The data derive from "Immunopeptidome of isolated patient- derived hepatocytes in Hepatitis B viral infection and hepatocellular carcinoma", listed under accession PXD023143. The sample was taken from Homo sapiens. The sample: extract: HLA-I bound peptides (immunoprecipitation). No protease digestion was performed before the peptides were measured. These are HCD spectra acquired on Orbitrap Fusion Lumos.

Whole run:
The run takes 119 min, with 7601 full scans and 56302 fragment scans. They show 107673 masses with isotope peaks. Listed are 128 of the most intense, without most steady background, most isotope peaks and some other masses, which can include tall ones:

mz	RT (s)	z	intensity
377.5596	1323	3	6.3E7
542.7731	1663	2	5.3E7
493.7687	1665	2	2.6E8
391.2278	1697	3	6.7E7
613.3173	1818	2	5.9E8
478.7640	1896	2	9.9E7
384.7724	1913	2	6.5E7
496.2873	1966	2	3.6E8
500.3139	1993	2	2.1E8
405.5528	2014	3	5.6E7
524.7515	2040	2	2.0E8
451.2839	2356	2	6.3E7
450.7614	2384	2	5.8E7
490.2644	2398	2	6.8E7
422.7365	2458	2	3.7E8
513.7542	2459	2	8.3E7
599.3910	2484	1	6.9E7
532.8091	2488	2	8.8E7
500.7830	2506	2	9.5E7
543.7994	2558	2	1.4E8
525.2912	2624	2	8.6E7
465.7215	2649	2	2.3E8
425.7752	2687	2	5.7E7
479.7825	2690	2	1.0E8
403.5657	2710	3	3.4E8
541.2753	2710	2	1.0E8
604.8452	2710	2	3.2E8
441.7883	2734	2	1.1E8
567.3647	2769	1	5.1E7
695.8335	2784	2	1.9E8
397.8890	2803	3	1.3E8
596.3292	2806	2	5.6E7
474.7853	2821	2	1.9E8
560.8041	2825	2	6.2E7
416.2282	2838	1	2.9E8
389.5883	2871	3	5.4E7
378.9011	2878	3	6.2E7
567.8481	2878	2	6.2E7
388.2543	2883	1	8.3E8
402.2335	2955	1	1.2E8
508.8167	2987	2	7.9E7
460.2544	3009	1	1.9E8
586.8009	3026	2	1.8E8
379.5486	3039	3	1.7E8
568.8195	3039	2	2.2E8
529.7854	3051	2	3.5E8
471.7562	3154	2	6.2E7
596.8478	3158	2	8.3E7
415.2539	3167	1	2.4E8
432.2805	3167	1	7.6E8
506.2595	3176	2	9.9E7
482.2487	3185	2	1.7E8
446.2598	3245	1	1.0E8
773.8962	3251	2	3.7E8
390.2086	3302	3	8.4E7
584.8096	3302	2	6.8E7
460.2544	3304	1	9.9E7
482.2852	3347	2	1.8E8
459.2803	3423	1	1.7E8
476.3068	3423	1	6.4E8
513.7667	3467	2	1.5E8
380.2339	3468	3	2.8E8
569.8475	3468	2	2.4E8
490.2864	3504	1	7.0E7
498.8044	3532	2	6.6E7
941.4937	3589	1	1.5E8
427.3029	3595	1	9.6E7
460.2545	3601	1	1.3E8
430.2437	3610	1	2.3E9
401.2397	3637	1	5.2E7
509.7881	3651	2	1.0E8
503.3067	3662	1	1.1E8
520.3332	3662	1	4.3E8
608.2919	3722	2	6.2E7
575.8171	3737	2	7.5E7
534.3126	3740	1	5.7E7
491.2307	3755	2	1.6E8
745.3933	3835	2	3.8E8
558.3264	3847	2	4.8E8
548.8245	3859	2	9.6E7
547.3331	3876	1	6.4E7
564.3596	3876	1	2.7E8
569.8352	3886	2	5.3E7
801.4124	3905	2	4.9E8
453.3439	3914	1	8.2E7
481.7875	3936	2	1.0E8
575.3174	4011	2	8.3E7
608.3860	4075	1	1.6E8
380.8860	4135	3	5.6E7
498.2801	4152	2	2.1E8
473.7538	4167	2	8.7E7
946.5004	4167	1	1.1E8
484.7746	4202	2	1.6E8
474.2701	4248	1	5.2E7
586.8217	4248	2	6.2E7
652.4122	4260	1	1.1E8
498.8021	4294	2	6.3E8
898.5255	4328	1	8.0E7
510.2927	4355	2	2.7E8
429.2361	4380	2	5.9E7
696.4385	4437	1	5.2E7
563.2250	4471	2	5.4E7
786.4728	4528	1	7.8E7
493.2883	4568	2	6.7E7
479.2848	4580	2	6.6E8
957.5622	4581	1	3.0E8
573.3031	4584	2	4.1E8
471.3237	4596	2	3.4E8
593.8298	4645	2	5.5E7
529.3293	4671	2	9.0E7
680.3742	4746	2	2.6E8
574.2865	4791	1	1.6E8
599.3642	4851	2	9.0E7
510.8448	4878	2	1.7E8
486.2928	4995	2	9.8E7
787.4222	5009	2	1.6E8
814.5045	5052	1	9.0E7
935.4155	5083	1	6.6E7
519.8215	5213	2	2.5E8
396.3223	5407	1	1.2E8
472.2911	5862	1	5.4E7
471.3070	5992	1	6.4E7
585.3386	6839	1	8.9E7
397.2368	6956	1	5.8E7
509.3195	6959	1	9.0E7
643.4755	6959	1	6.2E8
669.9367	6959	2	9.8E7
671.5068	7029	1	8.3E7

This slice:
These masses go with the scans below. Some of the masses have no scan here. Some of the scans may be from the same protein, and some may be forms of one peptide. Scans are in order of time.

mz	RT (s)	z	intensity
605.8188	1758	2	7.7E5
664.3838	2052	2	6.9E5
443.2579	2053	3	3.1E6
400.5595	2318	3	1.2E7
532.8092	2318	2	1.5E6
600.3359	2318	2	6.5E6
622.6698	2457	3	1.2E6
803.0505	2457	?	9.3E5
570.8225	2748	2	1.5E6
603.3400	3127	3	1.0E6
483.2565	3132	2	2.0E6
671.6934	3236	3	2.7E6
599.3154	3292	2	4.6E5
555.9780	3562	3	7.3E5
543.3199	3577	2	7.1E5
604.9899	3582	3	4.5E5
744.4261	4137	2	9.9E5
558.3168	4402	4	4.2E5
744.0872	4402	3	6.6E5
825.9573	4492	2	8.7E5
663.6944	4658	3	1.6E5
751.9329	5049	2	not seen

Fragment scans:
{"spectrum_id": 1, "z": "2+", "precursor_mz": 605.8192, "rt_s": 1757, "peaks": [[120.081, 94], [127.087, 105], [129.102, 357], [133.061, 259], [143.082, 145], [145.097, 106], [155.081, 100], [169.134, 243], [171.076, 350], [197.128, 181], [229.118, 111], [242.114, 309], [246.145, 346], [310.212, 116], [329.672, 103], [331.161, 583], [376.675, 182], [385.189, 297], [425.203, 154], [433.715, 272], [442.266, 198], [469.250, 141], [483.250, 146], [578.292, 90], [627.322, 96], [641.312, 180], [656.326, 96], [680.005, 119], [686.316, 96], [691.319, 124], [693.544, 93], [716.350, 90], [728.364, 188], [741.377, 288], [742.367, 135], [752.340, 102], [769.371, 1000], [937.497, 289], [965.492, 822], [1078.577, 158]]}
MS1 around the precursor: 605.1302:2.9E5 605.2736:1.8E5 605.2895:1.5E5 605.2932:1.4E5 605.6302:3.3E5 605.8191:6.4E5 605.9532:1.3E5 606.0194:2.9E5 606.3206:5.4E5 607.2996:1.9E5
Suggested sequence: ANRGQNQPVLN
Assignment confidence: near certain, 99%
Peak annotations: [(133.061, "y1"), (246.145, "y2"), (442.266, "y4"), (641.312, "b6"), (769.371, "b7"), (385.189, "b7²⁺"), (433.715, "b8²⁺"), (965.492, "b9"), (483.250, "b9²⁺"), (1078.577, "b10"), (229.118, "y2-NH3"), (752.340, "b7-NH3"), (376.675, "b7-NH3²⁺"), (425.203, "b8-NH3²⁺"), (741.377, "a7"), (937.497, "a9"), (169.134, "internal PV-CO"), (197.128, "internal PV"), (310.212, "internal PVL")]

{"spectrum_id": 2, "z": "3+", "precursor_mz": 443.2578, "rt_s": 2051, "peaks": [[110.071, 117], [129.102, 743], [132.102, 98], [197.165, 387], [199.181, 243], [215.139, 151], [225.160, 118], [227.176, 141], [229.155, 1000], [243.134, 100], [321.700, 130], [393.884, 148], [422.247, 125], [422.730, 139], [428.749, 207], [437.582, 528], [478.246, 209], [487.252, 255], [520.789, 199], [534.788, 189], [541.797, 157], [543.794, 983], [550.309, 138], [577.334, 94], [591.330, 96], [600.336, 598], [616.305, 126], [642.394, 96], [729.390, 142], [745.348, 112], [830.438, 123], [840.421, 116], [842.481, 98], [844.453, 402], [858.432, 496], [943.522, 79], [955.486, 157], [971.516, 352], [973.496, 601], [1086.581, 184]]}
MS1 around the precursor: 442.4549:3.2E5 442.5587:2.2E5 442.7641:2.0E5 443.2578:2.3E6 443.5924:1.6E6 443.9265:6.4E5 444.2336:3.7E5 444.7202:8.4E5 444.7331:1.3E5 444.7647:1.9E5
Suggested sequence: KILESDRKEPL
Assignment confidence: near certain, 99%
Peak annotations: [(132.102, "y1"), (229.155, "y2"), (642.394, "y5"), (321.700, "y5²⁺"), (844.453, "y7"), (422.730, "y7²⁺"), (973.496, "y8"), (487.252, "y8²⁺"), (1086.581, "y9"), (543.794, "y9²⁺"), (600.336, "y10²⁺"), (842.481, "b7"), (550.309, "b9²⁺"), (955.486, "y8-H2O"), (478.246, "y8-H2O²⁺"), (534.788, "y9-H2O²⁺"), (591.330, "y10-H2O²⁺"), (225.160, "b2-NH3"), (541.797, "b9-NH3²⁺"), (437.582, "parent-NH3³⁺"), (199.181, "internal IL-CO"), (215.139, "internal LE-CO"), (227.176, "internal IL"), (243.134, "internal LE")]

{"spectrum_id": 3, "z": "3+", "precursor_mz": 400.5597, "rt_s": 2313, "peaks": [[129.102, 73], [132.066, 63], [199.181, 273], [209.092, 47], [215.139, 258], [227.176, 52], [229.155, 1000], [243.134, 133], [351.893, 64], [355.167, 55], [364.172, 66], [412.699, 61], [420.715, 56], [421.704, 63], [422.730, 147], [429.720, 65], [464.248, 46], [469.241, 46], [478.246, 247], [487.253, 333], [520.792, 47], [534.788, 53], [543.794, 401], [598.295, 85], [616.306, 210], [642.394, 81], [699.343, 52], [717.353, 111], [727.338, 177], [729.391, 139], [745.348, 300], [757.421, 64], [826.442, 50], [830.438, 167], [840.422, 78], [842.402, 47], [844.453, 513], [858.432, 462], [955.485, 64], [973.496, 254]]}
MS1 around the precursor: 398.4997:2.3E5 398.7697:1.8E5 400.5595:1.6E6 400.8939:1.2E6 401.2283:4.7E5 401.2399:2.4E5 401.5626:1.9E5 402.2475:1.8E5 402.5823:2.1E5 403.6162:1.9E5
Against scan 2, this peptide measures about 128.09 Da lighter. Shared peaks include scan 2's y2, y5, y7, y7²⁺, y8, y8²⁺ and y9²⁺.
Suggested sequence: ILESDRKEPL
Assignment confidence: near certain, 99%
Peak annotations: [(229.155, "y2"), (642.394, "y5"), (757.421, "y6"), (844.453, "y7"), (422.730, "y7²⁺"), (973.496, "y8"), (487.253, "y8²⁺"), (543.794, "y9²⁺"), (227.176, "b2"), (534.788, "b9²⁺"), (826.442, "y7-H2O"), (955.485, "y8-H2O"), (478.246, "y8-H2O²⁺"), (199.181, "a2"), (215.139, "internal LE-CO"), (243.134, "internal LE")]

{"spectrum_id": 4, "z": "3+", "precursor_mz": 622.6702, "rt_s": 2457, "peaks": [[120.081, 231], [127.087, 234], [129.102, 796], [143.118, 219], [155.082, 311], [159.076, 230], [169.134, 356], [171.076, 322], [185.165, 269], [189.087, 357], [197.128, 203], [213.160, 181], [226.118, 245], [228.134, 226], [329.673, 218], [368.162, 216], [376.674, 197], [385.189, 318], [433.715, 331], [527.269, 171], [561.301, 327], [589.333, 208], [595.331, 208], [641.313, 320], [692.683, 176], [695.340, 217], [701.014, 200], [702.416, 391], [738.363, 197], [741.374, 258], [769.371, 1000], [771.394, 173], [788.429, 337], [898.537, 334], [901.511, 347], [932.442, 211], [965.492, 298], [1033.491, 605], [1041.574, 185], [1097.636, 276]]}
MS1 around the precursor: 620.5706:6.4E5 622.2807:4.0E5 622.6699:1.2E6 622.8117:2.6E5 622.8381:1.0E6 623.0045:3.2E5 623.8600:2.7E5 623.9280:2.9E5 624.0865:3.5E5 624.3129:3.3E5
Relative to scan 1, this peptide measures about 655.36 Da heavier. The peaks in common include scan 1's b6, b7, b7²⁺, b8²⁺ and b9. Moved by the same mass: that scan's y1 to 788.429 (y7 here), y2 to 901.511 (y8 here), y4 to 1097.636 (y10 here).
Suggested sequence: ANRGQNQPVLNITNKQA
Assignment confidence: very likely, 90%
Peak annotations: [(561.301, "y5"), (788.429, "y7"), (901.511, "y8"), (1097.636, "y10"), (527.269, "b5"), (641.313, "b6"), (769.371, "b7"), (385.189, "b7²⁺"), (433.715, "b8²⁺"), (965.492, "b9"), (771.394, "y7-NH3"), (376.674, "b7-NH3²⁺"), (741.374, "a7")]

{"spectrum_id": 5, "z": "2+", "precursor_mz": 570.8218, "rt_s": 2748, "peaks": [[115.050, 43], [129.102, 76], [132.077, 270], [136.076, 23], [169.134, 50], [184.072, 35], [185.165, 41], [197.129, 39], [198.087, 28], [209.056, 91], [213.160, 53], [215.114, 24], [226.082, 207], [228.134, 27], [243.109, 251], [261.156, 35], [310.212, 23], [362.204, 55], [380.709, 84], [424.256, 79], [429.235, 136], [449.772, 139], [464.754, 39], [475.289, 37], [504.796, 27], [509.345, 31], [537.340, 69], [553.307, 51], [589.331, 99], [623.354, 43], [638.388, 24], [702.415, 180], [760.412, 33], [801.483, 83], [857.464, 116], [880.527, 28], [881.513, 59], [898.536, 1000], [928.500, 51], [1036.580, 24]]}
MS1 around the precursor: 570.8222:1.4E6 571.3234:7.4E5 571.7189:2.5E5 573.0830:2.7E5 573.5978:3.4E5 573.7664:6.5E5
Suggested sequence: NQPVLNITNK
Assignment confidence: near certain, 99%
Peak annotations: [(261.156, "y2"), (362.204, "y3"), (475.289, "y4"), (589.331, "y5"), (702.415, "y6"), (801.483, "y7"), (898.536, "y8"), (449.772, "y8²⁺"), (243.109, "b2"), (129.102, "y1-H2O"), (880.527, "y8-H2O"), (881.513, "y8-NH3"), (504.796, "y9-H2O²⁺"), (226.082, "b2-NH3"), (215.114, "a2"), (169.134, "internal PV-CO"), (185.165, "internal VL-CO"), (197.129, "internal PV"), (213.160, "internal VL"), (228.134, "internal LN"), (310.212, "internal PVL"), (424.256, "internal PVLN"), (537.340, "internal PVLNI"), (638.388, "internal PVLNIT")]

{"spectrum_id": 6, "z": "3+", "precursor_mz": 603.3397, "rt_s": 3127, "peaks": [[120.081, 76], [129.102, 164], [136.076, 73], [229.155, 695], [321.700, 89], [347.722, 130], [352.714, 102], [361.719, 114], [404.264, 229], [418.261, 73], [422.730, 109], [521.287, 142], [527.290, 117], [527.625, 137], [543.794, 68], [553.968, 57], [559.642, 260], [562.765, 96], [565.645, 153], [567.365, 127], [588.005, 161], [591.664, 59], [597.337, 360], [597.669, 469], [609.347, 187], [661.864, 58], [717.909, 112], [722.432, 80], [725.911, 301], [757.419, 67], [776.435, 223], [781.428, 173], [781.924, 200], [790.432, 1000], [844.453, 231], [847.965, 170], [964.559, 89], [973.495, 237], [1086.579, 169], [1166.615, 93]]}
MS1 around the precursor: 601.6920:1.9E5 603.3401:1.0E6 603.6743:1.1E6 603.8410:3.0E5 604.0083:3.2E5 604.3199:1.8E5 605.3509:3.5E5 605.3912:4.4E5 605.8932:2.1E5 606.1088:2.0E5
Against scan 2, the neutral mass is about 480.25 Da heavier. The peaks in common include that scan's y2, y5²⁺, y7, y7²⁺, y8, y9 and y9²⁺. Shifted by that mass, divided by the ion's charge: that scan's b9²⁺ to 790.432 (b13²⁺ here).
Suggested sequence: (pyro)-QNVRKILESDRKEPL
Assignment confidence: near certain, 99%
Peak annotations: [(229.155, "y2"), (321.700, "y5²⁺"), (757.419, "y6"), (844.453, "y7"), (422.730, "y7²⁺"), (973.495, "y8"), (1086.579, "y9"), (543.794, "y9²⁺"), (609.347, "b5"), (722.432, "b6"), (361.719, "b6²⁺"), (418.261, "b7²⁺"), (964.559, "b8"), (1166.615, "b10"), (661.864, "b11²⁺"), (725.911, "b12²⁺"), (790.432, "b13²⁺"), (352.714, "b6-H2O²⁺"), (781.428, "b13-H2O²⁺"), (781.924, "b13-NH3²⁺"), (597.337, "parent-H2O³⁺"), (597.669, "parent-NH3³⁺")]

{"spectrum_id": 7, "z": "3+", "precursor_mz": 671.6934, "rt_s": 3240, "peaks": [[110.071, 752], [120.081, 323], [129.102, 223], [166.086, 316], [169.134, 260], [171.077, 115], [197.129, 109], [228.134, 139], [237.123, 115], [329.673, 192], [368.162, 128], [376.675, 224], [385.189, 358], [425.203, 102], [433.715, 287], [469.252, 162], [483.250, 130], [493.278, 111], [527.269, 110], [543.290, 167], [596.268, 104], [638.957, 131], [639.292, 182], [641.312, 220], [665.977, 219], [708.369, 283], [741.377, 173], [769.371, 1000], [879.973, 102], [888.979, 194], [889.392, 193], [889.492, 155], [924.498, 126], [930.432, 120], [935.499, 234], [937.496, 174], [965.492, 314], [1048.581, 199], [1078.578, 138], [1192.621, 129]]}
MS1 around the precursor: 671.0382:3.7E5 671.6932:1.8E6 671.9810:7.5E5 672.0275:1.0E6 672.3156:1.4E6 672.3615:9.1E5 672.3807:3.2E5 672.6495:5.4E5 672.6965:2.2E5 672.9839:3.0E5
Relative to scan 4, the neutral mass is about 147.07 Da heavier. The peaks in common include scan 4's b5, b6, b7, b7²⁺, b8²⁺ and b9. Shifted by that mass: scan 4's y5 to 708.369 (y6 here), y7 to 935.499 (y8 here), y8 to 1048.581 (y9 here).
Suggested sequence: ANRGQNQPVLNITNKQAF
Assignment confidence: near certain, 99%
Peak annotations: [(166.086, "y1"), (237.123, "y2"), (493.278, "y4"), (708.369, "y6"), (935.499, "y8"), (1048.581, "y9"), (527.269, "b5"), (641.312, "b6"), (769.371, "b7"), (385.189, "b7²⁺"), (433.715, "b8²⁺"), (965.492, "b9"), (483.250, "b9²⁺"), (1078.578, "b10"), (1192.621, "b11"), (888.979, "b16²⁺"), (924.498, "b17²⁺"), (376.675, "b7-NH3²⁺"), (425.203, "b8-NH3²⁺"), (879.973, "b16-H2O²⁺"), (741.377, "a7"), (937.496, "a9"), (169.134, "internal PV-CO"), (197.129, "internal PV"), (228.134, "internal LN"), (120.081, "imm. F")]

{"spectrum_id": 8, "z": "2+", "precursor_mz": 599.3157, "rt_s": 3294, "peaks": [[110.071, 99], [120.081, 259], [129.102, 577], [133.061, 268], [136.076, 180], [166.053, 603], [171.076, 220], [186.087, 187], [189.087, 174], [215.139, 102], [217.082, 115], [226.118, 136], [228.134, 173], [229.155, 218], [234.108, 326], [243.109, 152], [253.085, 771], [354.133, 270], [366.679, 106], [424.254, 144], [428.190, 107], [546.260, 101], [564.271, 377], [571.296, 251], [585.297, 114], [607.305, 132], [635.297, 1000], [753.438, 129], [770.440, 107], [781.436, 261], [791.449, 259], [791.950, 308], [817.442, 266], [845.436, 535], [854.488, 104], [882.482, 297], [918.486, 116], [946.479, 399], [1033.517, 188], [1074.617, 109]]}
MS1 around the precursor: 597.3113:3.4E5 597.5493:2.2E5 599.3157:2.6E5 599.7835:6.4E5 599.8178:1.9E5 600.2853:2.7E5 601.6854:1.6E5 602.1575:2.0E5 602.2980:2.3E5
Suggested sequence: GQNQPVLNITN
Assignment confidence: very likely, 90%
Peak annotations: [(133.061, "y1"), (234.108, "y2"), (770.440, "y7"), (186.087, "b2"), (428.190, "b4"), (217.082, "y2-NH3")]

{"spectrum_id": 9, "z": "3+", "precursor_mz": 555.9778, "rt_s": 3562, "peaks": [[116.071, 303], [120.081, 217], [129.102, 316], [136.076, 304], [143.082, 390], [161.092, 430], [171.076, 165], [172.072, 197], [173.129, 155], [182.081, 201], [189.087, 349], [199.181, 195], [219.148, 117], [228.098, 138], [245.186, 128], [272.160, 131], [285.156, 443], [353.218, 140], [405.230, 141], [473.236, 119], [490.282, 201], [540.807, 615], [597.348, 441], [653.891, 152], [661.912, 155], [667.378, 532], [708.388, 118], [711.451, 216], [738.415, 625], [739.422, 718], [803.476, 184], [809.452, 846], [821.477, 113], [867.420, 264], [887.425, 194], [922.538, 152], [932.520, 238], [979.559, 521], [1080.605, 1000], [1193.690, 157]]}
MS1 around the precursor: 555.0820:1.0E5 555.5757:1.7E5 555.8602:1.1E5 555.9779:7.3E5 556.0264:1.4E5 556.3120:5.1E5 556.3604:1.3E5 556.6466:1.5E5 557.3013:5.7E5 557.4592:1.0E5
Suggested sequence: STGNLITGLAAGAKTYK
Assignment confidence: near certain, 99%
Peak annotations: [(667.378, "y6"), (738.415, "y7"), (809.452, "y8"), (405.230, "y8²⁺"), (922.538, "y9"), (979.559, "y10"), (490.282, "y10²⁺"), (1080.605, "y11"), (540.807, "y11²⁺"), (1193.690, "y12"), (597.348, "y12²⁺"), (653.891, "y13²⁺"), (739.422, "y15²⁺"), (189.087, "b2"), (473.236, "b5"), (129.102, "y1-H2O"), (171.076, "b2-H2O"), (228.098, "b3-H2O"), (161.092, "a2"), (143.082, "internal AA"), (172.072, "internal GN"), (272.160, "internal ITG"), (285.156, "internal GNL"), (136.076, "imm. Y")]

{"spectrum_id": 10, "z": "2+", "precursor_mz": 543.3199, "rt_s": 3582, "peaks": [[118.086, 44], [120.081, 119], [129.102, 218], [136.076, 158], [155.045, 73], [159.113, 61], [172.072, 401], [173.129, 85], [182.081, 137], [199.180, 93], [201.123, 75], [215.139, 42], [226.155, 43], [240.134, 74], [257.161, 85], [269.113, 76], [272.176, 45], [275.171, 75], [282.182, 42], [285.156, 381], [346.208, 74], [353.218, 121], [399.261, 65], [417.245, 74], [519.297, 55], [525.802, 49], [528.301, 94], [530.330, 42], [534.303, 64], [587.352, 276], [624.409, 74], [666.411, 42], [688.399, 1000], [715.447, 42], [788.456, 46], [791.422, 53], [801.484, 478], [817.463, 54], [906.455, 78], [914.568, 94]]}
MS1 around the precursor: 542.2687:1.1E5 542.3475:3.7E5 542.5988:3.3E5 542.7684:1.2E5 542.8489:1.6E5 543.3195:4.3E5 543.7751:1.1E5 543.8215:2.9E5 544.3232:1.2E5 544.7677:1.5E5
Suggested sequence: GNLITGLAAGAK
Assignment confidence: near certain, 99%
Peak annotations: [(275.171, "y3"), (346.208, "y4"), (417.245, "y5"), (530.330, "y6"), (587.352, "y7"), (688.399, "y8"), (801.484, "y9"), (914.568, "y10"), (172.072, "b2"), (285.156, "b3"), (129.102, "y1-H2O"), (201.123, "y2-NH3"), (155.045, "b2-NH3"), (257.161, "a3"), (215.139, "internal IT")]

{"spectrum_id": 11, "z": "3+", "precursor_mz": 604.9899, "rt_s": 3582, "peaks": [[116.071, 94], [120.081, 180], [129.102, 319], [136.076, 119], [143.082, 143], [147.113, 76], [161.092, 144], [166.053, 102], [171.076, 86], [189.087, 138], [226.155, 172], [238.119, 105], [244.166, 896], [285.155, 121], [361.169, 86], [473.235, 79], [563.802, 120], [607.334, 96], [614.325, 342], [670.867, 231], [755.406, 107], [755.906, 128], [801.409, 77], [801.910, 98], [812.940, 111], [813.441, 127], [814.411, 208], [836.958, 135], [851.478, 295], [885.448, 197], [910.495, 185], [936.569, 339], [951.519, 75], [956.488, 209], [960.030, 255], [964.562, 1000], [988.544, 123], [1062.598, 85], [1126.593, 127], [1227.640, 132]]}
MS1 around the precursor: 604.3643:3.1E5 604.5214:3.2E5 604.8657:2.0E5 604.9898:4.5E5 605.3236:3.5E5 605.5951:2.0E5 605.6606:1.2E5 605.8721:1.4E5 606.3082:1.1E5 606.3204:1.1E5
Against scan 9, this peptide measures about 147.04 Da heavier. Shared peaks include that scan's b2 and b5. Moved by the same mass, divided by the ion's charge: scan 9's y6 to 814.411 (y7 here), y7 to 885.448 (y8 here), y8 to 956.488 (y9 here), y10 to 1126.593 (y11 here), y10²⁺ to 563.802 (y11²⁺ here).
Suggested sequence: STGNLITGLAAGAKTYKM(ox)
Assignment confidence: very likely, 90%
Peak annotations: [(166.053, "y1"), (814.411, "y7"), (885.448, "y8"), (956.488, "y9"), (1126.593, "y11"), (563.802, "y11²⁺"), (1227.640, "y12"), (614.325, "y12²⁺"), (670.867, "y13²⁺"), (812.940, "y16²⁺"), (189.087, "b2"), (473.235, "b5"), (1062.598, "y11-CH4SO"), (171.076, "b2-H2O"), (910.495, "b10-H2O"), (161.092, "a2"), (285.155, "internal GNL"), (136.076, "imm. Y"), (813.441, "y16²⁺+i")]

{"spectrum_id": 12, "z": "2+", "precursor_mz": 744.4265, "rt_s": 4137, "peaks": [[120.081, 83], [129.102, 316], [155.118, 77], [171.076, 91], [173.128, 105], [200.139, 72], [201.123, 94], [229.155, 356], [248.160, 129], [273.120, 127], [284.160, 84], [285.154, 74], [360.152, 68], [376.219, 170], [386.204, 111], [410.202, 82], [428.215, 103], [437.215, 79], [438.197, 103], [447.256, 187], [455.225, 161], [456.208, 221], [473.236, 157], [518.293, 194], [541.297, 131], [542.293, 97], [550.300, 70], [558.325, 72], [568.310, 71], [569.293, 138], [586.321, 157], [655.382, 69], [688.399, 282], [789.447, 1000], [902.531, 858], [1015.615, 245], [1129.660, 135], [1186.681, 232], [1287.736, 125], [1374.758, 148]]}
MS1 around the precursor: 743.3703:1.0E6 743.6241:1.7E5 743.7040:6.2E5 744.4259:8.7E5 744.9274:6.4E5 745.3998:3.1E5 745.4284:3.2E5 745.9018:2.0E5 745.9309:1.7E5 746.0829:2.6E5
Suggested sequence: ISTGNLITGLAAGAKT
Assignment confidence: near certain, 99%
Peak annotations: [(248.160, "y2"), (376.219, "y4"), (447.256, "y5"), (518.293, "y6"), (688.399, "y8"), (789.447, "y9"), (902.531, "y10"), (1015.615, "y11"), (1129.660, "y12"), (1186.681, "y13"), (1287.736, "y14"), (1374.758, "y15"), (201.123, "b2"), (473.236, "b5"), (586.321, "b6"), (284.160, "b3-H2O"), (455.225, "b5-H2O"), (456.208, "b5-NH3"), (568.310, "b6-H2O"), (569.293, "b6-NH3"), (173.128, "a2"), (558.325, "a6"), (200.139, "internal AK"), (273.120, "internal TGN"), (285.154, "internal GNL"), (360.152, "internal STGN"), (386.204, "internal TGNL")]

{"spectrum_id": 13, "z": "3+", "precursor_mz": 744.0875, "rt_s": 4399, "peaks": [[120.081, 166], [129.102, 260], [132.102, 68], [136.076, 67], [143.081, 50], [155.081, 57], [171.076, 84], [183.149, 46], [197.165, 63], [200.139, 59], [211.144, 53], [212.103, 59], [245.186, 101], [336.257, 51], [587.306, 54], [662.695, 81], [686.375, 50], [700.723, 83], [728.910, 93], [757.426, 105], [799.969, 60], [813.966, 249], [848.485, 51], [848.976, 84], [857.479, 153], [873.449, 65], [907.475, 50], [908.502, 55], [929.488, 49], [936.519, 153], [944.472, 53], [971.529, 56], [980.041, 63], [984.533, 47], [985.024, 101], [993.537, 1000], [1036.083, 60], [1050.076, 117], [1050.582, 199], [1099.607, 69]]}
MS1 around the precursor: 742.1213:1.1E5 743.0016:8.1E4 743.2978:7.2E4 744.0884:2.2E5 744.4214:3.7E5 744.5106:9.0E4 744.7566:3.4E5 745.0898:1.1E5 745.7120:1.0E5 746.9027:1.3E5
Suggested sequence: KILESDRKEPLFGISTGNLI
Assignment confidence: very likely, 90%
Peak annotations: [(132.102, "y1"), (245.186, "y2"), (686.375, "b6"), (1099.607, "b9"), (728.910, "b12²⁺"), (757.426, "b13²⁺"), (813.966, "b14²⁺"), (857.479, "b15²⁺"), (936.519, "b17²⁺"), (993.537, "b18²⁺"), (1050.076, "b19²⁺"), (587.306, "y6-NH3"), (929.488, "y17-H2O²⁺"), (848.485, "b15-H2O²⁺"), (848.976, "b15-NH3²⁺"), (984.533, "b18-H2O²⁺"), (985.024, "b18-NH3²⁺"), (183.149, "internal PL-CO"), (211.144, "internal PL"), (120.081, "imm. F"), (1050.582, "b19²⁺+i")]

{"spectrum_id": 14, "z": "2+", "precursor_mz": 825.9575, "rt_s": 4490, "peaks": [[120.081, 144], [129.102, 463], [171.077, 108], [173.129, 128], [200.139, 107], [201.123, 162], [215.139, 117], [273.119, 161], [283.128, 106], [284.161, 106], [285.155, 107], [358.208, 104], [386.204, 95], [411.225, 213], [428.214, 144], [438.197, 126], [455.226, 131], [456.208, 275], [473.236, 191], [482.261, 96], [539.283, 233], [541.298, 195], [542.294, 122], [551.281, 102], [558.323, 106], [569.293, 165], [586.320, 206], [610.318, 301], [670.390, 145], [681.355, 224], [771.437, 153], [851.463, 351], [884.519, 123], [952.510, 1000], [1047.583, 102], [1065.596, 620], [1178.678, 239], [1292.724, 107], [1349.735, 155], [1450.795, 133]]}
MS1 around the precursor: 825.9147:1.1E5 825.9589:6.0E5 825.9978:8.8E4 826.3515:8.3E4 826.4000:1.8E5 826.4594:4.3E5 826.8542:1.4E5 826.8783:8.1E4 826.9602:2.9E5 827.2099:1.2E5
Against scan 12, this peptide measures about 163.06 Da heavier. Shared peaks include scan 12's b2, b5 and b6. Shifted by that mass: scan 12's y2 to 411.225 (y3 here), y4 to 539.283 (y5 here), y5 to 610.318 (y6 here), y6 to 681.355 (y7 here), y8 to 851.463 (y9 here).
Suggested sequence: ISTGNLITGLAAGAKTY
Assignment confidence: near certain, 99%
Peak annotations: [(283.128, "y2"), (411.225, "y3"), (482.261, "y4"), (539.283, "y5"), (610.318, "y6"), (681.355, "y7"), (851.463, "y9"), (952.510, "y10"), (1065.596, "y11"), (1178.678, "y12"), (1292.724, "y13"), (1349.735, "y14"), (1450.795, "y15"), (201.123, "b2"), (473.236, "b5"), (586.320, "b6"), (1047.583, "y11-H2O"), (284.161, "b3-H2O"), (455.226, "b5-H2O"), (456.208, "b5-NH3"), (569.293, "b6-NH3"), (173.129, "a2"), (558.323, "a6"), (200.139, "internal AK"), (215.139, "internal IT"), (273.119, "internal TGN"), (285.155, "internal GNL"), (358.208, "internal GAKT"), (386.204, "internal TGNL")]

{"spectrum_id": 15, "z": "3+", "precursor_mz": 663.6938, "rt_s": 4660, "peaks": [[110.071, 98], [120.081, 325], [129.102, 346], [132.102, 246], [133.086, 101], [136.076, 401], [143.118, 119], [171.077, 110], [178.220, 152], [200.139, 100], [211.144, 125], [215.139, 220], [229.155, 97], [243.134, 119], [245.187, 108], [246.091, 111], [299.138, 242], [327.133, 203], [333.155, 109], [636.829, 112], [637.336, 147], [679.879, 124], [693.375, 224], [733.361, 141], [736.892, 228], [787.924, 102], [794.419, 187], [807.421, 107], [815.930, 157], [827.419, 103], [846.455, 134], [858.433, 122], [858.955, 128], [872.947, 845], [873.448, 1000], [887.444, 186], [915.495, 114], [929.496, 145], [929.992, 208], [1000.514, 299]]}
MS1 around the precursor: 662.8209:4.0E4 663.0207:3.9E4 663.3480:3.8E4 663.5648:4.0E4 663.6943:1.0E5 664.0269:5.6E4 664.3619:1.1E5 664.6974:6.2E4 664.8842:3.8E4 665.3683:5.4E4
Against scan 13, this peptide measures about 241.18 Da lighter. Recurring here: scan 13's y1 and y2. Moved by the same mass, divided by the ion's charge: that scan's b9 to 858.433 (b7 here), b13²⁺ to 636.829 (b11²⁺ here), b14²⁺ to 693.375 (b12²⁺ here), b15²⁺ to 736.892 (b13²⁺ here), b17²⁺ to 815.930 (b15²⁺ here).
Suggested sequence: LESDRKEPLFGISTGNLI
Assignment confidence: very likely, 90%
Peak annotations: [(132.102, "y1"), (245.187, "y2"), (243.134, "b2"), (858.433, "b7"), (636.829, "b11²⁺"), (693.375, "b12²⁺"), (736.892, "b13²⁺"), (815.930, "b15²⁺"), (872.947, "b16²⁺"), (929.496, "b17²⁺"), (807.421, "b15-NH3²⁺"), (215.139, "a2"), (120.081, "imm. F"), (637.336, "b11²⁺+i"), (873.448, "b16²⁺+i"), (929.992, "b17²⁺+i")]

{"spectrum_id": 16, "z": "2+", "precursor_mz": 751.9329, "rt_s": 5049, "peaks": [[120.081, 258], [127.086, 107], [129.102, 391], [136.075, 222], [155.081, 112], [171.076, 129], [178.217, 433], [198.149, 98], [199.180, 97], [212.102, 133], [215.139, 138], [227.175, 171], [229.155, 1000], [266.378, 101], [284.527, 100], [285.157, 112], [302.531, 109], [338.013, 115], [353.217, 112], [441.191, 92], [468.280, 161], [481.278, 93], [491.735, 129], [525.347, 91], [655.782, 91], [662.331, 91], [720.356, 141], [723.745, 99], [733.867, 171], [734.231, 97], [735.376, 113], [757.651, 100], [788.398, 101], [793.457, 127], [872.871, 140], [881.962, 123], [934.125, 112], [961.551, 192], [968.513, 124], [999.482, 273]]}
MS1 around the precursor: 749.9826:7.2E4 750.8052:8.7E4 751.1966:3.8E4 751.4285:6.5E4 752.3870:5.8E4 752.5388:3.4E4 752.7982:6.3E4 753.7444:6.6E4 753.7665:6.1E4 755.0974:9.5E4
Suggested sequence: ILIAGGPGNPALAEPL
Assignment confidence: very likely, 90%
Peak annotations: [(229.155, "y2"), (227.175, "b2"), (525.347, "b6"), (793.457, "b9"), (961.551, "b11"), (199.180, "a2"), (212.102, "internal GGP"), (353.217, "internal PALA")]

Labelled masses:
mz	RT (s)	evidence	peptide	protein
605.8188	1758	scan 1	ANRGQNQPVLN	CPS1
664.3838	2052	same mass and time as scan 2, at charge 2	KILESDRKEPL	CPS1
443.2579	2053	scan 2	KILESDRKEPL	CPS1
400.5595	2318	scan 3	ILESDRKEPL	CPS1
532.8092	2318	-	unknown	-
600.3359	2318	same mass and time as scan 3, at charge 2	ILESDRKEPL	CPS1
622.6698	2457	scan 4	ANRGQNQPVLNITNKQA	CPS1
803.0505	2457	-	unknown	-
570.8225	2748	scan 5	NQPVLNITNK	CPS1
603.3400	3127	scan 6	(pyro)-QNVRKILESDRKEPL	CPS1
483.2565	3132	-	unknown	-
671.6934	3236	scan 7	ANRGQNQPVLNITNKQAF	CPS1
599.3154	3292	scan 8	GQNQPVLNITN	CPS1
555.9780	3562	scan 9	STGNLITGLAAGAKTYK	CPS1
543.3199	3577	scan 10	GNLITGLAAGAK	CPS1
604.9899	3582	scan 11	STGNLITGLAAGAKTYKM(ox)	CPS1
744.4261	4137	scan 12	ISTGNLITGLAAGAKT	CPS1
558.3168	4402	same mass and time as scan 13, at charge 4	KILESDRKEPLFGISTGNLI	CPS1
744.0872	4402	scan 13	KILESDRKEPLFGISTGNLI	CPS1
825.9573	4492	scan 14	ISTGNLITGLAAGAKTY	CPS1
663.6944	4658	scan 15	LESDRKEPLFGISTGNLI	CPS1
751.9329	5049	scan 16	ILIAGGPGNPALAEPL	CPS1

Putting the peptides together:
- Scans 1, 2, 3, 4, 5, 6, 7, 8, 9, 10, 11, 12, 13, 14, 15 and 16: 16 peptides of Carbamoyl-phosphate synthase [ammonia], mitochondrial (CPS1, P31327). These scans cover residues 259-274, 276-311 and 314-331 of its 1500 residues.